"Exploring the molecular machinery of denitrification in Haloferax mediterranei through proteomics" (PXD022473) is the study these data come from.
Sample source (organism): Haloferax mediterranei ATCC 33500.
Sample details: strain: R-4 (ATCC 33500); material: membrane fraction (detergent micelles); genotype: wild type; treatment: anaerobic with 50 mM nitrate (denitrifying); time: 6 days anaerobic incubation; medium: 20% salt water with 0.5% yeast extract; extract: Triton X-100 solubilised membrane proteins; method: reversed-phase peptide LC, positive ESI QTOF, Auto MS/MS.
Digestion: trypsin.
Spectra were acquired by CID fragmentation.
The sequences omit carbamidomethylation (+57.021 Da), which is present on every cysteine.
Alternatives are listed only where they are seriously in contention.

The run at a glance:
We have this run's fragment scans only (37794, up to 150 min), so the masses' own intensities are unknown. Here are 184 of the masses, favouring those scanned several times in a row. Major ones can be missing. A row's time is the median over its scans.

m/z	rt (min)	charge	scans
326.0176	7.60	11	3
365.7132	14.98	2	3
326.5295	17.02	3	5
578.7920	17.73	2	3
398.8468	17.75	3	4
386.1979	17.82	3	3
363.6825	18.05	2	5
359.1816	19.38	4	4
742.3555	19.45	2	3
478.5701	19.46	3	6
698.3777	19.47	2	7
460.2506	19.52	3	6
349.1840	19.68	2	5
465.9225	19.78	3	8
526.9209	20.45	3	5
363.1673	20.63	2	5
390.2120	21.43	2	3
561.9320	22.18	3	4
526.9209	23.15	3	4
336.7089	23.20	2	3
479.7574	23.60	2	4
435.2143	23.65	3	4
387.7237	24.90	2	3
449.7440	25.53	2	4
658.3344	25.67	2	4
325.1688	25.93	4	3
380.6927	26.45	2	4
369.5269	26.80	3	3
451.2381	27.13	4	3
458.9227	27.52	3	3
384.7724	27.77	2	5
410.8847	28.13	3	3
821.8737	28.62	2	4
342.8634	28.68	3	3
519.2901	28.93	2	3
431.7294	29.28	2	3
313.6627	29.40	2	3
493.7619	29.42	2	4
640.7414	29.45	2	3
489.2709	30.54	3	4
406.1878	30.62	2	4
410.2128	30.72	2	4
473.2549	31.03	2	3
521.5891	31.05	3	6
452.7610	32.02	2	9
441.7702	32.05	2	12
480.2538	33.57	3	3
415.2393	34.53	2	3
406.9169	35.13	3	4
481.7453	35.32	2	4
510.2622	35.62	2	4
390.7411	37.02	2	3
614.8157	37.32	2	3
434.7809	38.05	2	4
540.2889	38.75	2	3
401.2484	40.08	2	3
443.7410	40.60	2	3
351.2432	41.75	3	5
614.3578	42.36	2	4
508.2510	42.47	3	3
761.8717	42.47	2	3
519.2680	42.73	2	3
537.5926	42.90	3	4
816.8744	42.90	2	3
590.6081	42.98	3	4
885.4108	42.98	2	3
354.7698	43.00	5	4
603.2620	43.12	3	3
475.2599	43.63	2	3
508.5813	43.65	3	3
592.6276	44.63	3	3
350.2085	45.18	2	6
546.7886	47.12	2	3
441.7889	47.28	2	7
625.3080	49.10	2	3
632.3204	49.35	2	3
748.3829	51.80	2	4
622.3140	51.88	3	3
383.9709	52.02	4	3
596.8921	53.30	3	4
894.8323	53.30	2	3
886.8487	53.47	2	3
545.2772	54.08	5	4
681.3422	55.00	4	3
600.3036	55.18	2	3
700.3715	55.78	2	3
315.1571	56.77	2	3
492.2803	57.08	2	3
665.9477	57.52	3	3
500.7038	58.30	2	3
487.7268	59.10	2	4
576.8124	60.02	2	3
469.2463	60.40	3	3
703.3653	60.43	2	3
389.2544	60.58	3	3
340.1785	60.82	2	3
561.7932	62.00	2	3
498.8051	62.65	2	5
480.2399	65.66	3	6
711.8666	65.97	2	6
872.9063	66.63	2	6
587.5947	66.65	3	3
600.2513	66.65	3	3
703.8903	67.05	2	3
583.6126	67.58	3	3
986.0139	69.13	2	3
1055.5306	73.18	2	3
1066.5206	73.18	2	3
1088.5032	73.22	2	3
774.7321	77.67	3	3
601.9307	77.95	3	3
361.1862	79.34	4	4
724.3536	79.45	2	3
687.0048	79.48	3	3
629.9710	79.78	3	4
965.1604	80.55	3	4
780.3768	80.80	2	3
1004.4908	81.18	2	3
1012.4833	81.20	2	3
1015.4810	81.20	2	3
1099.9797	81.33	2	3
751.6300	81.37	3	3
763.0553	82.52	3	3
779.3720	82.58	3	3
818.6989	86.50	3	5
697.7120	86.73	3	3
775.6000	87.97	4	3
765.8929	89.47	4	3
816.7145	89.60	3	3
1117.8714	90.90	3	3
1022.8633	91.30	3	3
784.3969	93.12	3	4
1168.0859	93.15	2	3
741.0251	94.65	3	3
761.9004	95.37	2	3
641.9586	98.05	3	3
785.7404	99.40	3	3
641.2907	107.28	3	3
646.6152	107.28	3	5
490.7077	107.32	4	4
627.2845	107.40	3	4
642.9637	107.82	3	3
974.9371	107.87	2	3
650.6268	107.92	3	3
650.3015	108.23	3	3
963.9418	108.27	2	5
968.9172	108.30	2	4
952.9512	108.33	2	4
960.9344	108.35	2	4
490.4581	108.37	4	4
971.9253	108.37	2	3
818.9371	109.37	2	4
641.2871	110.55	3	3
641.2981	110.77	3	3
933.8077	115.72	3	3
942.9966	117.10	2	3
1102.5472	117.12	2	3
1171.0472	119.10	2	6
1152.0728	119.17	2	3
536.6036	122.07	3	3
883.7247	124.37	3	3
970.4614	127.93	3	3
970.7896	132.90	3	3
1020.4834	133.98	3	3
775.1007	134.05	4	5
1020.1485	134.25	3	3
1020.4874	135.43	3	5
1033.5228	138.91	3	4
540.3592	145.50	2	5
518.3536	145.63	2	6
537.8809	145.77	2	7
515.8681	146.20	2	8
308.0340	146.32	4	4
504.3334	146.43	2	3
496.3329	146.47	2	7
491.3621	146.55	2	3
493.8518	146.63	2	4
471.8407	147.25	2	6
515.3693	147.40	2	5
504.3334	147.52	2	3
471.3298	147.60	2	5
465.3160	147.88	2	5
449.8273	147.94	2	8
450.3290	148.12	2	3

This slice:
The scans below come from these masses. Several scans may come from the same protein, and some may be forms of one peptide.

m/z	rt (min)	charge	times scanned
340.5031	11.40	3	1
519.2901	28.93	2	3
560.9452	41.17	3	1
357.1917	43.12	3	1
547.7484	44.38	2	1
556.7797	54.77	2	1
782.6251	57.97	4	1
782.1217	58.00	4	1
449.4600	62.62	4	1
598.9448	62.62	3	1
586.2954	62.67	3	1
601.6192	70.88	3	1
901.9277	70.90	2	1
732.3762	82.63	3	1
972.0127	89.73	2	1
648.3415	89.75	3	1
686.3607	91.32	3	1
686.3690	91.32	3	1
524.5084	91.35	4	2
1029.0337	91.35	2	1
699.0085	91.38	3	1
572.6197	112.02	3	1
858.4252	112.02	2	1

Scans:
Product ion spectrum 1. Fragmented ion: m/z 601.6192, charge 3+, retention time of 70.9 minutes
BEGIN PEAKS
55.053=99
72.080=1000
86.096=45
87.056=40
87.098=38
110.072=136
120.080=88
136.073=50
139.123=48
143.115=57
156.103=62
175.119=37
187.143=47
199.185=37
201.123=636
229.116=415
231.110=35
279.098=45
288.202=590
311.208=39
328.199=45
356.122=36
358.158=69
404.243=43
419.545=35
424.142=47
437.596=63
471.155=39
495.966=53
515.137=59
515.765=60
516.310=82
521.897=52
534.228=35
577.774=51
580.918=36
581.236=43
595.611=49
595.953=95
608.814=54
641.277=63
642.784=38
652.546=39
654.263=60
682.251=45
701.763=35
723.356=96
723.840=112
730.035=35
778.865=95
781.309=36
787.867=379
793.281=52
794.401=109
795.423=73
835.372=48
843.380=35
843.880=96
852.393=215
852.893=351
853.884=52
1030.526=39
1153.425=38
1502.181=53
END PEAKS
First choice: VEENDWHVYDIDLR
Probability: 99%
Source protein: 2-oxoglutarate synthase subunit KorA (porA, I3R4C1)
Labelled peaks:
immonium V 72.080
immonium L/I 86.096
immonium N 87.056
immonium H 110.072
immonium Y 136.073
y1 175.119
a2 201.123
b2 229.116
internal-YD 279.098
y2 288.202
b3 358.158
y8++ 515.765
y4 516.310
p-H2O+++ 595.611
y9++ 608.814
y11++ 723.356
y12-H2O++ 778.865
y12++ 787.867
y6 794.401
y13-H2O++ 843.380
y13-NH3++ 843.880
y13++ 852.393
y13++ 13C 852.893
y8 1030.526

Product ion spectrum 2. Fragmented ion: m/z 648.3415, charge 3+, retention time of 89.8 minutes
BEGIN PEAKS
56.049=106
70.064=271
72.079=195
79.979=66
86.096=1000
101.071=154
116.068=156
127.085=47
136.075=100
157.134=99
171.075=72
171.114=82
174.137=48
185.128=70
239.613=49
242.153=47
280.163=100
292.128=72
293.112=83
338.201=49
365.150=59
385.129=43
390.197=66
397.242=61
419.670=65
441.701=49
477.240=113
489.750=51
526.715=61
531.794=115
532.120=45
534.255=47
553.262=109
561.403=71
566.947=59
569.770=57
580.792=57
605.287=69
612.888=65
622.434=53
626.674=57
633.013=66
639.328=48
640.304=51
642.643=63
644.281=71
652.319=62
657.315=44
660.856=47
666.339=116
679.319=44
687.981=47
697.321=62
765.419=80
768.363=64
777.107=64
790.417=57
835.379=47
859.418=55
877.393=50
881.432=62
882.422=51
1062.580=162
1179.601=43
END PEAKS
First choice: LAYEYQIPSIVLYDQK
Probability: 99%
Source protein: 2-oxoglutarate synthase subunit KorA (porA, I3R4C1)
Labelled peaks:
immonium P 70.064
immonium V 72.079
immonium L/I 86.096
immonium Q 101.071
immonium Y 136.075
a2 157.134
b2 185.128
internal-YQ 292.128
internal-YE 293.112
y3 390.197
internal-PSIV 397.242
b4 477.240
y9++ 531.794
internal-EYQI 534.255
y4 553.262
b5 640.304
y5 666.339
y6 765.419
b6 768.363
b7 881.432
y9 1062.580

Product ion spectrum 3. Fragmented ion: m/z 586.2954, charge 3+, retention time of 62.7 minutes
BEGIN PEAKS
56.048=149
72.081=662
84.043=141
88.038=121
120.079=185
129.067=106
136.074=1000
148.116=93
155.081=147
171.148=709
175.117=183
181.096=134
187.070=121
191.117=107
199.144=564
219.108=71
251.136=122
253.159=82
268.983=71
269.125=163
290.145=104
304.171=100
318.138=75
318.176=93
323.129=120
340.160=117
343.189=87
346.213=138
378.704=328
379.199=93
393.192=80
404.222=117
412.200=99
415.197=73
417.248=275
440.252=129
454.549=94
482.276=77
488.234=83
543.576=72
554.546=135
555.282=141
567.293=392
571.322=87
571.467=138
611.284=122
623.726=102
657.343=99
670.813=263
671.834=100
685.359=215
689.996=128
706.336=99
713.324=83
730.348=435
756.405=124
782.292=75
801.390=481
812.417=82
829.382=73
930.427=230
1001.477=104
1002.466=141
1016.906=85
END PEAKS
First choice: VVFAPGNAAEAYYQTR
Probability: 99%
Source protein: 2-oxoglutarate synthase subunit KorA (porA, I3R4C1)
Labelled peaks:
immonium V 72.081
immonium F 120.079
immonium Y 136.074
internal-PG 155.081
a2 171.148
y1 175.117
b2 199.144
internal-PGN 269.125
internal-APGN 340.160
b3 346.213
y3 404.222
b4 417.248
y4 567.293
b6 571.322
y12++ 670.813
b7 685.359
y13++ 706.336
y5-NH3 713.324
y5 730.348
b8 756.405
y6 801.390
y7 930.427
y8 1001.477

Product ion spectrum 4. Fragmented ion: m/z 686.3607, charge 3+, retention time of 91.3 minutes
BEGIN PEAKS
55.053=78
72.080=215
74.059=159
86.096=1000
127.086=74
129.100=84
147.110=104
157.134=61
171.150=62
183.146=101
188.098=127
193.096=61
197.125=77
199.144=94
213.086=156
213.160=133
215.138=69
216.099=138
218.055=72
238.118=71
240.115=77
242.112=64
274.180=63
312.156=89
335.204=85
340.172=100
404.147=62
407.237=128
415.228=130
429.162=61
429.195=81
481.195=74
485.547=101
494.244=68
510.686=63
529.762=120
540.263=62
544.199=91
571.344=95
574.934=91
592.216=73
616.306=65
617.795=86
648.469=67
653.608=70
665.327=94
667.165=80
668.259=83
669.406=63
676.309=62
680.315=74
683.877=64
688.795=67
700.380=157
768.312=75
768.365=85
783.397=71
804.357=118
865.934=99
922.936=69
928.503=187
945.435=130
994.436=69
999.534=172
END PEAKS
First choice: NTAGVAVTCAIADIEPDVIK
Probability: 90%
Source protein: 2-oxoglutarate synthase subunit KorA (porA, I3R4C1)
Labelled peaks:
immonium V 72.080
y1++ 74.059
immonium L/I 86.096
b2 216.099
internal-PDV 312.156
y7++ 407.237
internal-ADIE 429.195
y5 571.344
y6 700.380
y8 928.503
b10 945.435
y9 999.534

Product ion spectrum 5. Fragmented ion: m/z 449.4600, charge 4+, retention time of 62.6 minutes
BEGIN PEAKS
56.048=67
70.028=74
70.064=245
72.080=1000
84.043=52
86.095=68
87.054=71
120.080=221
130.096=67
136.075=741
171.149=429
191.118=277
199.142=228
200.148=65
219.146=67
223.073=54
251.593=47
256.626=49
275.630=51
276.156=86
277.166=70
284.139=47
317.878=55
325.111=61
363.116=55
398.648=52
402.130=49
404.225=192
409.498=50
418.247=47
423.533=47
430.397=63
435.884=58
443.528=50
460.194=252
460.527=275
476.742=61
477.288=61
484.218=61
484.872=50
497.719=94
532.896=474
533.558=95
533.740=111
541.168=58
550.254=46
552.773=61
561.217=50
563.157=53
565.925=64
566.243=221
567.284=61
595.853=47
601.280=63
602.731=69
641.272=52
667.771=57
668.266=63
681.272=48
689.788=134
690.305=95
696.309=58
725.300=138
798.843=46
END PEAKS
First choice: VVFAPGNAAEAYYQTR plus a calcium ion in place of two protons (+37.947 Da), site not determined
Probability: 40%
Source protein: 2-oxoglutarate synthase subunit KorA (porA, I3R4C1), if the peptide is right
Labelled peaks:
immonium P 70.064
immonium V 72.080
immonium N 87.054
immonium F 120.080
immonium Y 136.075
a2 171.149
b2 199.142
b2 13C 200.148
y4-NH3++ 275.630
y3 404.225
y4-NH3 550.254
y4 567.284
y11++ 641.272
y12-NH3++ 681.272
y12++ 689.788
y13++ 725.300
y14++ 798.843

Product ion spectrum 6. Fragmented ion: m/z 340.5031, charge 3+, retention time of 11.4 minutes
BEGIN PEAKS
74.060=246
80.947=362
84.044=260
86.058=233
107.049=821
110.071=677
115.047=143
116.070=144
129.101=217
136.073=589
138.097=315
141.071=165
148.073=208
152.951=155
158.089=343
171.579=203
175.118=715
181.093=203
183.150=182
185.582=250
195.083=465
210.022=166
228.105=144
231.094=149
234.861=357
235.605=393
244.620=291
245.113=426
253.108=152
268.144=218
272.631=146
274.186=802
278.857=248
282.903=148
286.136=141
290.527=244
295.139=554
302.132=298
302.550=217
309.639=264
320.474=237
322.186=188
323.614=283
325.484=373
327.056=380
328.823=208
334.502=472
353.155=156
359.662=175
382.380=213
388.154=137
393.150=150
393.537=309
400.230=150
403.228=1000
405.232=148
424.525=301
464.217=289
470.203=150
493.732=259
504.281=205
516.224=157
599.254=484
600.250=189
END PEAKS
First choice: GGHTYTEVR
Probability: 99%
Source protein: 2-oxoglutarate synthase subunit KorA (porA, I3R4C1)
Labelled peaks:
immonium T 74.060
immonium E-H2O 84.044
immonium H 110.071
immonium Y 136.073
y1-NH3 158.089
y1 175.118
y2 274.186
p-H2O+++ 334.502
b4 353.155
y3 403.228
y4 504.281
b5 516.224
b6-H2O 599.254

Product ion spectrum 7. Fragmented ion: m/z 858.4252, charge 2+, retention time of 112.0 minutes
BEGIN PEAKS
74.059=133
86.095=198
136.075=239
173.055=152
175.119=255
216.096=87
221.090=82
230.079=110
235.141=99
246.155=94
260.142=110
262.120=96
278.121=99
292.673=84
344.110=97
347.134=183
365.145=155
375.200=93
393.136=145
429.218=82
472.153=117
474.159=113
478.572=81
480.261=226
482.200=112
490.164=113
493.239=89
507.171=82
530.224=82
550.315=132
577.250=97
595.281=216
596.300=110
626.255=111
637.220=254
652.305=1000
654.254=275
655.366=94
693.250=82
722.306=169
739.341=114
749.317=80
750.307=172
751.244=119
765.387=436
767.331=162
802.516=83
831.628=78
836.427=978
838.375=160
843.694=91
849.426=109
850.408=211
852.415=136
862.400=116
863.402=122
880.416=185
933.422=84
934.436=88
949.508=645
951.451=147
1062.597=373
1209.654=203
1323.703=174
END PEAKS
First choice: GDGYNFLLALGDSFAR
Probability: 99%
Source protein: 2-oxoglutarate synthase subunit KorA (porA, I3R4C1)
Labelled peaks:
immonium L/I 86.095
immonium Y 136.075
b2 173.055
y1 175.119
internal-GY 221.090
b3 230.079
y2 246.155
internal-NF 262.120
a4 365.145
internal-NFL 375.200
b4 393.136
y4 480.261
internal-GYNF 482.200
b5-NH3 490.164
y5 595.281
a6 626.255
b6-NH3 637.220
y6 652.305
b6 654.254
a7 739.341
b7-H2O 749.317
b7-NH3 750.307
y7 765.387
b7 767.331
y8 836.427
p-H2O++ 849.426
b8-H2O 862.400
b8-NH3 863.402
b8 880.416
b9-NH3 934.436
y9 949.508
b9 951.451
y10 1062.597
y11 1209.654
y12 1323.703

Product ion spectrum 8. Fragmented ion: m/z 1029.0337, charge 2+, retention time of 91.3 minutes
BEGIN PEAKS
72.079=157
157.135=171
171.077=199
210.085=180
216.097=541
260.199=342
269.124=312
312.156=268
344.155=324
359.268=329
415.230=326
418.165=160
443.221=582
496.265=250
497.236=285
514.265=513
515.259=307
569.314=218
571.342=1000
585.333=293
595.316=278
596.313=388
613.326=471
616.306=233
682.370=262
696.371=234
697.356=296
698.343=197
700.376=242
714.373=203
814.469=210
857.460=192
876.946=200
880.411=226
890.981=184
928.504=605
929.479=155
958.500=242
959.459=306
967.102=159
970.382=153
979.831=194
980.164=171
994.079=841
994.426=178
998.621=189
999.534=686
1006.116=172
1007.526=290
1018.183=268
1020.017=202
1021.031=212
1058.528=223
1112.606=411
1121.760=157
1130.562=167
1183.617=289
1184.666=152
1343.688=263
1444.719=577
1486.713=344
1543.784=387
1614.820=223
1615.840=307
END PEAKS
Same neutral mass as scan 4, in a different charge state and at about the same time. Recurring here: that scan's b2, y5, y6, y8 and y9.
First choice: NTAGVAVTCAIADIEPDVIK
Probability: 99%
Source protein: 2-oxoglutarate synthase subunit KorA (porA, I3R4C1)
Labelled peaks:
immonium V 72.079
b2 216.097
y2 260.199
b3-H2O 269.124
internal-PDV 312.156
b4 344.155
y3 359.268
a5 415.230
b5 443.221
b6-NH3 497.236
b6 514.265
y5 571.342
a7 585.333
b7-H2O 595.316
b7-NH3 596.313
b7 613.326
y6-H2O 682.370
b8-H2O 696.371
b8-NH3 697.356
y6 700.376
b8 714.373
y16++ 857.460
y17-H2O++ 876.946
y8 928.504
y9 999.534
p-H2O++ 1020.017
b11 1058.528
y10 1112.606
y12 1343.688
y13 1444.719
b15 1486.713
y14 1543.784
y15 1614.820

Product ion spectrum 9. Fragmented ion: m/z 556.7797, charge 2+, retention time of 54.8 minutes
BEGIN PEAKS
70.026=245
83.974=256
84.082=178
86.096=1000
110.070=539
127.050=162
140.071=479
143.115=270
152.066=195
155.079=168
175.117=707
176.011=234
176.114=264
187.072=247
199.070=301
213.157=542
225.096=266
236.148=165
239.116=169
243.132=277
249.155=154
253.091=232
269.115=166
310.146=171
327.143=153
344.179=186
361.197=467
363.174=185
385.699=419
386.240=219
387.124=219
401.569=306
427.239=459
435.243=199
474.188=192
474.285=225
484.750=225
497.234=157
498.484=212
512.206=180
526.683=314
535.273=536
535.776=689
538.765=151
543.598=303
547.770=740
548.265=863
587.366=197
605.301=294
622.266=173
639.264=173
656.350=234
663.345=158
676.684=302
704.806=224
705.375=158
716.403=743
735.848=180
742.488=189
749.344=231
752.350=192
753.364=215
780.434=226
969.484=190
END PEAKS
First choice: (+43.01)-TDHELIWR
Probability: 80%
Source protein: 2-oxoglutarate synthase subunit KorA (porA, I3R4C1), if the peptide is right
Labelled peaks:
immonium L/I 86.096
immonium H 110.070
y1 175.117
y2 361.197
y6++ 427.239
y3 474.285
y7++ 484.750
p-H2O++ 547.770
p-NH3++ 548.265
y4 587.366
b5 639.264
y5 716.403
b6 752.350

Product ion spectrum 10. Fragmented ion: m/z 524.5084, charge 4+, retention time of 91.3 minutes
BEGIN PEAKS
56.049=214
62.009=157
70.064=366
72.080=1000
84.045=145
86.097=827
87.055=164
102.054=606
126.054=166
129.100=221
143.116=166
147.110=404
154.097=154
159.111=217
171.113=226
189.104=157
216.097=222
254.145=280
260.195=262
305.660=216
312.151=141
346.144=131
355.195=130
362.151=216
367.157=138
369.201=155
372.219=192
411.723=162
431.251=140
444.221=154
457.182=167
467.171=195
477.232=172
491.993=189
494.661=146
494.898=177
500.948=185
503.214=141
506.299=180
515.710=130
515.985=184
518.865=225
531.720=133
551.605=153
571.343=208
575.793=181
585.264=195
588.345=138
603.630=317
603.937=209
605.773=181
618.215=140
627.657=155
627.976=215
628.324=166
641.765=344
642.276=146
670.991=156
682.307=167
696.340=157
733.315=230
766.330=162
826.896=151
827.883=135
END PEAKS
First choice: unknown

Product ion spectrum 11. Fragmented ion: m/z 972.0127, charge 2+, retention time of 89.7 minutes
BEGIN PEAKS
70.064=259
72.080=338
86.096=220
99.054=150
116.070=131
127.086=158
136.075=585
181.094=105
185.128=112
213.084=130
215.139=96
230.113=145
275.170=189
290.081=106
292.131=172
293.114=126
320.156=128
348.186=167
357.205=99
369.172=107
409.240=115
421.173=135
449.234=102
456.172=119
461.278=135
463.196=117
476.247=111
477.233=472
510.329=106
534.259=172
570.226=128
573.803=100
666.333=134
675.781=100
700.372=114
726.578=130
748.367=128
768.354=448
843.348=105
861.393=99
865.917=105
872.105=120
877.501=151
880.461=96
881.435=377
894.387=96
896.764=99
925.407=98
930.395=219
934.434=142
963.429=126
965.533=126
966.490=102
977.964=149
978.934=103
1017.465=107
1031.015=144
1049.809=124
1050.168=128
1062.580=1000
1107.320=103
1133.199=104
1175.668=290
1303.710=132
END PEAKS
The same neutral mass as scan 2, in a different charge state and at about the same time. The peaks in common include that scan's b2, b4, b6, b7, y5 and y9.
First choice: LAYEYQIPSIVLYDQK
Probability: 99%
Source protein: 2-oxoglutarate synthase subunit KorA (porA, I3R4C1)
Labelled peaks:
immonium P 70.064
immonium V 72.080
immonium L/I 86.096
immonium Y 136.075
b2 185.128
y2 275.170
internal-YQ 292.131
internal-YE 293.114
b3 348.186
internal-EYQ 421.173
internal-YEY 456.172
b4 477.233
internal-PSIVL 510.329
y5 666.333
b6 768.354
b7 881.435
y8 965.533
y9 1062.580
y10 1175.668
y11 1303.710

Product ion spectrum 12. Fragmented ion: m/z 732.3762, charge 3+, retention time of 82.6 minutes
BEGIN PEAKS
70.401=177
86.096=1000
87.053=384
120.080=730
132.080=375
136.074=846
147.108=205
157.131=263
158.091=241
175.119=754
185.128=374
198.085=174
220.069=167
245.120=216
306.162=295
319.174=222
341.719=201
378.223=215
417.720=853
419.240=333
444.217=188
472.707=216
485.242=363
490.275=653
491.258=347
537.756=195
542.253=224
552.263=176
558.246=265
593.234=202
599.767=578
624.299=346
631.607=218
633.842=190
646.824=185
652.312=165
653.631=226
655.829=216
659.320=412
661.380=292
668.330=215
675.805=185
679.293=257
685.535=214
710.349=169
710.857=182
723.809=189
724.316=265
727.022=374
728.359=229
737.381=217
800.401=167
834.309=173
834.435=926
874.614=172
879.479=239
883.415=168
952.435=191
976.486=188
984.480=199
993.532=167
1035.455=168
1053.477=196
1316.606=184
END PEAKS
First choice: IAGGSGDGIASTSQNFAK(+43.01)ALMR
Probability: 40%
Source protein: 2-oxoglutarate synthase subunit KorA (porA, I3R4C1), if the peptide is right
Labelled peaks:
immonium L/I 86.096
immonium F 120.080
a2 157.131
y1-NH3 158.091
y1 175.119
b2 185.128
y2 306.162
y3 419.240
y4 490.275
b7 558.246
y11-NH3++ 646.824
y5 661.380
b9-H2O 710.349
b9 728.359
y7 879.479
y8-NH3 976.486
y8 993.532
b15 1316.606

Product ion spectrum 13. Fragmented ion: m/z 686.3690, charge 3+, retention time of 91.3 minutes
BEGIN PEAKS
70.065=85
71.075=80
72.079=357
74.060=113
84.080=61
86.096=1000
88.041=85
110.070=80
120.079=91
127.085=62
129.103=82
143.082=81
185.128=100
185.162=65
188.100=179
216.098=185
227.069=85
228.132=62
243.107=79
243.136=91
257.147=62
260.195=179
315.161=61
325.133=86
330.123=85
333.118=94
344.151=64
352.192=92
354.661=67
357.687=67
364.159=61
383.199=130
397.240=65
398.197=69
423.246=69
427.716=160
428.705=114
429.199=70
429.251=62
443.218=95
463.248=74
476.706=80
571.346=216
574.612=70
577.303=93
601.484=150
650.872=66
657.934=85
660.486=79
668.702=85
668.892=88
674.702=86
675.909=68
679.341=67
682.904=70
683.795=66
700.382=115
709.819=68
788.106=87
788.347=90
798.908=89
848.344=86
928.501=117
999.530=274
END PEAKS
Same precursor as scan 4 and at about the same time. Shared peaks include scan 4's b2, y1++, y5, y6, y8 and y9.
First choice: NTAGVAVTCAIADIEPDVIK
Probability: 90%
Source protein: 2-oxoglutarate synthase subunit KorA (porA, I3R4C1)
Labelled peaks:
immonium P 70.065
immonium V 72.079
y1++ 74.060
immonium K-NH3 84.080
immonium L/I 86.096
y1-H2O 129.103
internal-AI 185.128
a2 188.100
b2 216.098
internal-AGV 228.132
y2 260.195
b4 344.151
internal-ADIE 429.199
b5 443.218
y5 571.346
y6 700.382
y15-H2O++ 798.908
y8 928.501
y9 999.530

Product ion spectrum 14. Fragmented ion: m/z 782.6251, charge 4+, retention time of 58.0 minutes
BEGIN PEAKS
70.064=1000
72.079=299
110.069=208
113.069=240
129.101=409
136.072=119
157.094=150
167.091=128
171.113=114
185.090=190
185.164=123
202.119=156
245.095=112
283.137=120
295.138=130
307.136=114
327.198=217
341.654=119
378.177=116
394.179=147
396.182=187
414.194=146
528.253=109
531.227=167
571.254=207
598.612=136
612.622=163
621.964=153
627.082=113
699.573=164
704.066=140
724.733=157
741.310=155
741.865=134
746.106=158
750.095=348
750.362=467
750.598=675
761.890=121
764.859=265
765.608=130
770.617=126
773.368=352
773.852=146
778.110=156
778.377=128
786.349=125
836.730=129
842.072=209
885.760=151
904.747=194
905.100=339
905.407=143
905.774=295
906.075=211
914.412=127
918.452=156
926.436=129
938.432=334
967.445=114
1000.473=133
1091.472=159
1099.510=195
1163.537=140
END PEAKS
First choice: AGPSTGMPTKPEQSDLEHVLYTSQGDSHR via the M+2 peak
Probability: 90%
Source protein: 2-oxoglutarate synthase subunit KorA (porA, I3R4C1)
Labelled peaks:
immonium P 70.064
immonium V 72.079
immonium H 110.069
b4-H2O 295.138
y6-NH3++ 341.654
b5-H2O 396.182
b5 414.194
y5 571.254
b18+++ 621.964
y13++ 764.859
y7 786.349
y22+++ 842.072
y23+++ 885.760
y24+++ 904.747
y25+++ 938.432
y26+++ 967.445
y19++ 1099.510
y10 1163.537

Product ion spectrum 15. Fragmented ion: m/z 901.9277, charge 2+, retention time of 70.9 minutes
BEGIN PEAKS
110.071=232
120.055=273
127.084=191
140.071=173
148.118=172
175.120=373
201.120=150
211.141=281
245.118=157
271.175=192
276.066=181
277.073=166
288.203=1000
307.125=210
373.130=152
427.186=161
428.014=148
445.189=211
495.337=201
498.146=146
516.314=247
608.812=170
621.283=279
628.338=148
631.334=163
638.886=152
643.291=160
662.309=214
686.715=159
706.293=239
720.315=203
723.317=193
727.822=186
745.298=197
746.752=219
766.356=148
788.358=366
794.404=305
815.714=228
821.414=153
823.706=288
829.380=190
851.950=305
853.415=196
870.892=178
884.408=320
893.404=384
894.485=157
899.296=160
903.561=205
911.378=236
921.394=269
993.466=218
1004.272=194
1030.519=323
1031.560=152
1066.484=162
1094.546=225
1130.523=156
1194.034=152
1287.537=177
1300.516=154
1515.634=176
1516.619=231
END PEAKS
Same neutral mass as scan 1, at another charge and at about the same time. The peaks in common include that scan's y1, y2, y4, y6, y8 and y9++.
First choice: VEENDWHVYDIDLR
Probability: 99%
Source protein: 2-oxoglutarate synthase subunit KorA (porA, I3R4C1)
Labelled peaks:
immonium H 110.071
y1 175.120
a2 201.120
y2-NH3 271.175
y2 288.203
y4 516.314
y9++ 608.812
y5 631.334
y6 794.404
p-NH3++ 893.404
y8 1030.519
b10 1287.537
b12 1515.634

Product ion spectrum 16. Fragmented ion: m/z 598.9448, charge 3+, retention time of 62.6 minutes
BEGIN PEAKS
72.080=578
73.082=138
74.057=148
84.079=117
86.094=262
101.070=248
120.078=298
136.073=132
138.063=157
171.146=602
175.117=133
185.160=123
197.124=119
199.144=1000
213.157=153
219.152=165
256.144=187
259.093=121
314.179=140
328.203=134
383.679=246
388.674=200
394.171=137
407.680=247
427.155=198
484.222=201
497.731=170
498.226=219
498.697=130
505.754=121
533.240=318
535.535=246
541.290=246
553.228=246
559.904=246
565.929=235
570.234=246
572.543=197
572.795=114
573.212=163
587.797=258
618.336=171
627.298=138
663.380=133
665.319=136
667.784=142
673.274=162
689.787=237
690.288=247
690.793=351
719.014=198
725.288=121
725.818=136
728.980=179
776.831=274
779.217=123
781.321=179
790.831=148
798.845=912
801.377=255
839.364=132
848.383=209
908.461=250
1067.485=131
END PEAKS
First choice: unknown

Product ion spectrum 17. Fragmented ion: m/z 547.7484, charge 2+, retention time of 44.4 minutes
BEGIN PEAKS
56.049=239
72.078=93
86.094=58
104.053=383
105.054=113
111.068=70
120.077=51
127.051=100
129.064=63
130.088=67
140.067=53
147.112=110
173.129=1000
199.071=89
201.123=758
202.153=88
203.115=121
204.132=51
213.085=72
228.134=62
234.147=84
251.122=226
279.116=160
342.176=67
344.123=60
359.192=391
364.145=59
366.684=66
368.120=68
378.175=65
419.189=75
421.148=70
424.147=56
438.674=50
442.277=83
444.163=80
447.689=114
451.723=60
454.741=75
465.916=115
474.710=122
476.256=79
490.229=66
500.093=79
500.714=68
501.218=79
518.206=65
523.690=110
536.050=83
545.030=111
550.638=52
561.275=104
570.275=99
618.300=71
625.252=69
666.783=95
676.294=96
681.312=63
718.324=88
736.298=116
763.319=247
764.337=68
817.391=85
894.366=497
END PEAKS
First choice: SLMSDAMPDK
Probability: 99%
Source protein: 2-oxoglutarate synthase subunit KorA (porA, I3R4C1)
Labelled peaks:
immonium L/I 86.094
immonium M 104.053
y1-NH3 130.088
y1 147.112
a2 173.129
b2 201.123
internal-PD 213.085
y3 359.192
b4 419.189
y8++ 447.689
y4 490.229
y5 561.275
y6 676.294
b7 736.298
y7 763.319
y8 894.366

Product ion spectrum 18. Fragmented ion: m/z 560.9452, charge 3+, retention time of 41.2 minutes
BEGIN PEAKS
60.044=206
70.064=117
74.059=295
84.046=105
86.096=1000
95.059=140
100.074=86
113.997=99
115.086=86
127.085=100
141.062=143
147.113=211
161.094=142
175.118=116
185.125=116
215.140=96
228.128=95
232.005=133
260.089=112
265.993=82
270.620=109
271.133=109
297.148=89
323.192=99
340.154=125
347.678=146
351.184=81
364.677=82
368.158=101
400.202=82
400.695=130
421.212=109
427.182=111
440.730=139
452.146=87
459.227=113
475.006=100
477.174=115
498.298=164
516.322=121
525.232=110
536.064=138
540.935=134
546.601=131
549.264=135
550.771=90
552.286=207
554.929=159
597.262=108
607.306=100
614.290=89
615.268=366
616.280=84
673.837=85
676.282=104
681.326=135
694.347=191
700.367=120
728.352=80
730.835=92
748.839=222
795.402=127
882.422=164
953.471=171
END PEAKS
First choice: IAGGSGDGIASTSQNFAK
Probability: 90%
Source protein: 2-oxoglutarate synthase subunit KorA (porA, I3R4C1)
Labelled peaks:
immonium S 60.044
y1++ 74.059
immonium L/I 86.096
y1 147.113
b2 185.125
y6++ 347.678
p-H2O+++ 554.929
b8-H2O 597.262
y5 607.306
b8 615.268
y6 694.347
b9 728.352
y16++ 748.839
y7 795.402
y8 882.422
y9 953.471

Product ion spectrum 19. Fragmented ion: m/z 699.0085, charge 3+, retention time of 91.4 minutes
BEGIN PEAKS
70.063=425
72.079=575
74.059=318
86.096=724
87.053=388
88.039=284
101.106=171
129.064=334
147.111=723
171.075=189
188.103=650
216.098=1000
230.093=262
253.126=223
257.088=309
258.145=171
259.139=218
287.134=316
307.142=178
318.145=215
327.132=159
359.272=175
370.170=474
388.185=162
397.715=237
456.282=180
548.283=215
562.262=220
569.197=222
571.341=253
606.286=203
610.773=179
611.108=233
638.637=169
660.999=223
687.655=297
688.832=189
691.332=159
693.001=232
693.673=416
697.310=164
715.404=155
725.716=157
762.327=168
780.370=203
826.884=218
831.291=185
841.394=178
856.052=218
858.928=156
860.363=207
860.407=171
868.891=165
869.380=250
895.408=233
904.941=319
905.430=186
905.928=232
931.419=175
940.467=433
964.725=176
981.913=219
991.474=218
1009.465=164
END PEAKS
First choice: unassigned

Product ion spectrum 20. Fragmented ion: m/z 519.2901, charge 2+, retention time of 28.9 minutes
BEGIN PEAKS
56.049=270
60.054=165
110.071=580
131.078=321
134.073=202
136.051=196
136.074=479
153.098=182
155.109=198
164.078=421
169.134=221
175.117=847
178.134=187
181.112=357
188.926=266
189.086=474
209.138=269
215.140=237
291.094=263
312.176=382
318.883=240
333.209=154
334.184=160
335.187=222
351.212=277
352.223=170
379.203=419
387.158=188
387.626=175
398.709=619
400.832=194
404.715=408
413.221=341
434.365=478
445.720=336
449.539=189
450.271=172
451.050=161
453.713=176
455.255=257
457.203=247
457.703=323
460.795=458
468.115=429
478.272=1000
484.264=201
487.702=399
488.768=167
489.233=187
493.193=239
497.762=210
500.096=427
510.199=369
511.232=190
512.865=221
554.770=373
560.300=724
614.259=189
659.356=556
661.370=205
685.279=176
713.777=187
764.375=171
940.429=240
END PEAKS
First choice: AGLHVFTHR
Probability: 99%
Source protein: 2-oxoglutarate synthase subunit KorA (porA, I3R4C1)
Labelled peaks:
immonium H 110.071
y1 175.117
y2 312.176
a4 351.212
b4 379.203
y6++ 398.709
y3 413.221
y7++ 455.255
b5 478.272
y4 560.300
y5 659.356

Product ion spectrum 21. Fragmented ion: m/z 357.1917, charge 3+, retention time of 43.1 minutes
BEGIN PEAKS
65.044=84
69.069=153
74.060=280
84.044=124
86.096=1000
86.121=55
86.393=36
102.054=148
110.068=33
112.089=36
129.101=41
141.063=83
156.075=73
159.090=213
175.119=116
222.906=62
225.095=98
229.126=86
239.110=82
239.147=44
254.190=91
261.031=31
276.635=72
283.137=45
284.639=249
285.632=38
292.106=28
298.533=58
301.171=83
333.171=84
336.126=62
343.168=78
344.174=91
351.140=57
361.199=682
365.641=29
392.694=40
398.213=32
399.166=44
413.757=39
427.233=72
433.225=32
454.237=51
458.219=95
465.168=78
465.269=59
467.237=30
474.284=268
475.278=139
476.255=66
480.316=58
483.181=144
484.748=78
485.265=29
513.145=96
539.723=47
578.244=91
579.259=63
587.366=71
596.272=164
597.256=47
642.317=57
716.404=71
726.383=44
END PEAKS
First choice: TDHELIWR
Probability: 90%
Source protein: 2-oxoglutarate synthase subunit KorA (porA, I3R4C1)
Labelled peaks:
a1 74.060
immonium E-H2O 84.044
immonium L/I 86.096
immonium E 102.054
immonium H 110.068
immonium R-NH3 112.089
immonium W 159.090
y1 175.119
b3-H2O 336.126
y2-NH3 344.174
y2 361.199
y6++ 427.233
b4-H2O 465.168
y3 474.284
b4 483.181
y7++ 484.748
y4 587.366
b5 596.272
y5 716.404

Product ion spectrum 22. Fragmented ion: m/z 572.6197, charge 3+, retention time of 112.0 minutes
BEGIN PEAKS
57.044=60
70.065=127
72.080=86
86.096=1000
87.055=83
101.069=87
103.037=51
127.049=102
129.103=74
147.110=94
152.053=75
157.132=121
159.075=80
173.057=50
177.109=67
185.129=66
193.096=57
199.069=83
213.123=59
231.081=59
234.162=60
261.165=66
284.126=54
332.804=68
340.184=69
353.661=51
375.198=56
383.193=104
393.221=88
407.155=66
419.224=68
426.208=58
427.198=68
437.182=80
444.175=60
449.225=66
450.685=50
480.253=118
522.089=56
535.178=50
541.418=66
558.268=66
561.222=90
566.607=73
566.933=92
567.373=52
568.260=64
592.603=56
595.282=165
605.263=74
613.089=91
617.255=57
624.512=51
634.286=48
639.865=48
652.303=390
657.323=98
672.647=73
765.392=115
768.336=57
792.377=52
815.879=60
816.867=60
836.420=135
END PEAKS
The same neutral mass as scan 7, in a different charge state and at about the same time. The peaks in common include scan 7's b2, y4, y5, y6, y7 and y8.
First choice: GDGYNFLLALGDSFAR
Probability: 90%
Source protein: 2-oxoglutarate synthase subunit KorA (porA, I3R4C1)
Labelled peaks:
immonium L/I 86.096
immonium N 87.055
b2 173.057
internal-NFL 375.198
y7++ 383.193
y3 393.221
internal-GDSF 407.155
y4 480.253
p-H2O+++ 566.607
p-NH3+++ 566.933
y5 595.282
y6-H2O 634.286
y6 652.303
y7 765.392
y8 836.420

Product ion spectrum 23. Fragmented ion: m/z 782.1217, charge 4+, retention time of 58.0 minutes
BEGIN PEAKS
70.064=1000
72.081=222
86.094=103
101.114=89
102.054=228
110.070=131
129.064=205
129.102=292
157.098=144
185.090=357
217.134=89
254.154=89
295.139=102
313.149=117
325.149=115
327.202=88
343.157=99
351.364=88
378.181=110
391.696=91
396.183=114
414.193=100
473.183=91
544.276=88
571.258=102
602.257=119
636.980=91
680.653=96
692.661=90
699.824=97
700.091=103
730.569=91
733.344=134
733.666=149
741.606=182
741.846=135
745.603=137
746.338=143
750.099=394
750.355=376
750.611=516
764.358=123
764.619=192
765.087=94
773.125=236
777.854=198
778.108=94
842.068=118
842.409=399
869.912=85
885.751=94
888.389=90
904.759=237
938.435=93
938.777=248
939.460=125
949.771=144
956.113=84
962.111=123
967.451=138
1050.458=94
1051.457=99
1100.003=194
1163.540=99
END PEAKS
First choice: AGPSTGMPTKPEQSDLEHVLYTSQGDSHR
Probability: 90%
Source protein: 2-oxoglutarate synthase subunit KorA (porA, I3R4C1)
Labelled peaks:
immonium P 70.064
immonium V 72.081
immonium L/I 86.094
immonium E 102.054
immonium H 110.070
b2 129.064
b4-H2O 295.139
b4 313.149
internal-PTK 327.202
internal-GPST 343.157
b5-H2O 396.183
b5 414.193
y5 571.258
b7 602.257
b20+++ 692.661
y19+++ 733.344
y27++++ 750.099
y27++++ 13C 750.355
y27++++ 13C2 750.611
y28++++ 764.358
p-NH3++++ 777.854
p-NH3++++ 13C 778.108
y22+++ 842.068
y15-H2O++ 869.912
y23+++ 885.751
y24+++ 904.759
y25+++ 938.435
b27+++ 938.777
y26+++ 967.451
y9 1050.458
y9 13C 1051.457
y10 1163.540

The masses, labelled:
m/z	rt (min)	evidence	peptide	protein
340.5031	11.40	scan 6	GGHTYTEVR	porA
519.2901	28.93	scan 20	AGLHVFTHR	porA
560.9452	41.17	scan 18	IAGGSGDGIASTSQNFAK	porA
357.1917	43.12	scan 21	TDHELIWR	porA
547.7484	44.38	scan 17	SLMSDAMPDK	porA
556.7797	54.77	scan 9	(+43.01)-TDHELIWR (uncertain)	porA, if the peptide is right
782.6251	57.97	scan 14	AGPSTGMPTKPEQSDLEHVLYTSQGDSHR via the M+2 peak	porA
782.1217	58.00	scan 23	AGPSTGMPTKPEQSDLEHVLYTSQGDSHR	porA
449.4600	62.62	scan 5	VVFAPGNAAEAYYQTR with a calcium ion in place of two protons (+37.947 Da) (unlocalised) (only a guess)	porA, if the peptide is right
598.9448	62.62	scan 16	unknown	-
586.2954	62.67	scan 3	VVFAPGNAAEAYYQTR	porA
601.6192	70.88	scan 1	VEENDWHVYDIDLR	porA
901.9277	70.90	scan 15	VEENDWHVYDIDLR	porA
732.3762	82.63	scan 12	IAGGSGDGIASTSQNFAK(+43.01)ALMR (only a guess)	porA, if the peptide is right
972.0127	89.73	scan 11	LAYEYQIPSIVLYDQK	porA
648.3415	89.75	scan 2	LAYEYQIPSIVLYDQK	porA
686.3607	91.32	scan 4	NTAGVAVTCAIADIEPDVIK	porA
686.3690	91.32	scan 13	NTAGVAVTCAIADIEPDVIK	porA
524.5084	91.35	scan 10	unknown	-
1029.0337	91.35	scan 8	NTAGVAVTCAIADIEPDVIK	porA
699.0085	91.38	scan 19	unknown	-
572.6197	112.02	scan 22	GDGYNFLLALGDSFAR	porA
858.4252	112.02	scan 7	GDGYNFLLALGDSFAR	porA

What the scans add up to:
- Scans 1, 2, 3, 4, 6, 7, 8, 11, 13, 14, 15, 17, 18, 20, 21, 22 and 23: 11 peptides of 2-oxoglutarate synthase subunit KorA (porA, I3R4C1). These scans cover residues 2-27, 32-40, 48-56, 66-81, 129-142, 155-184, 326-370 and 375-390 of its 631 residues. Scans 5, 9 and 12 may belong here too.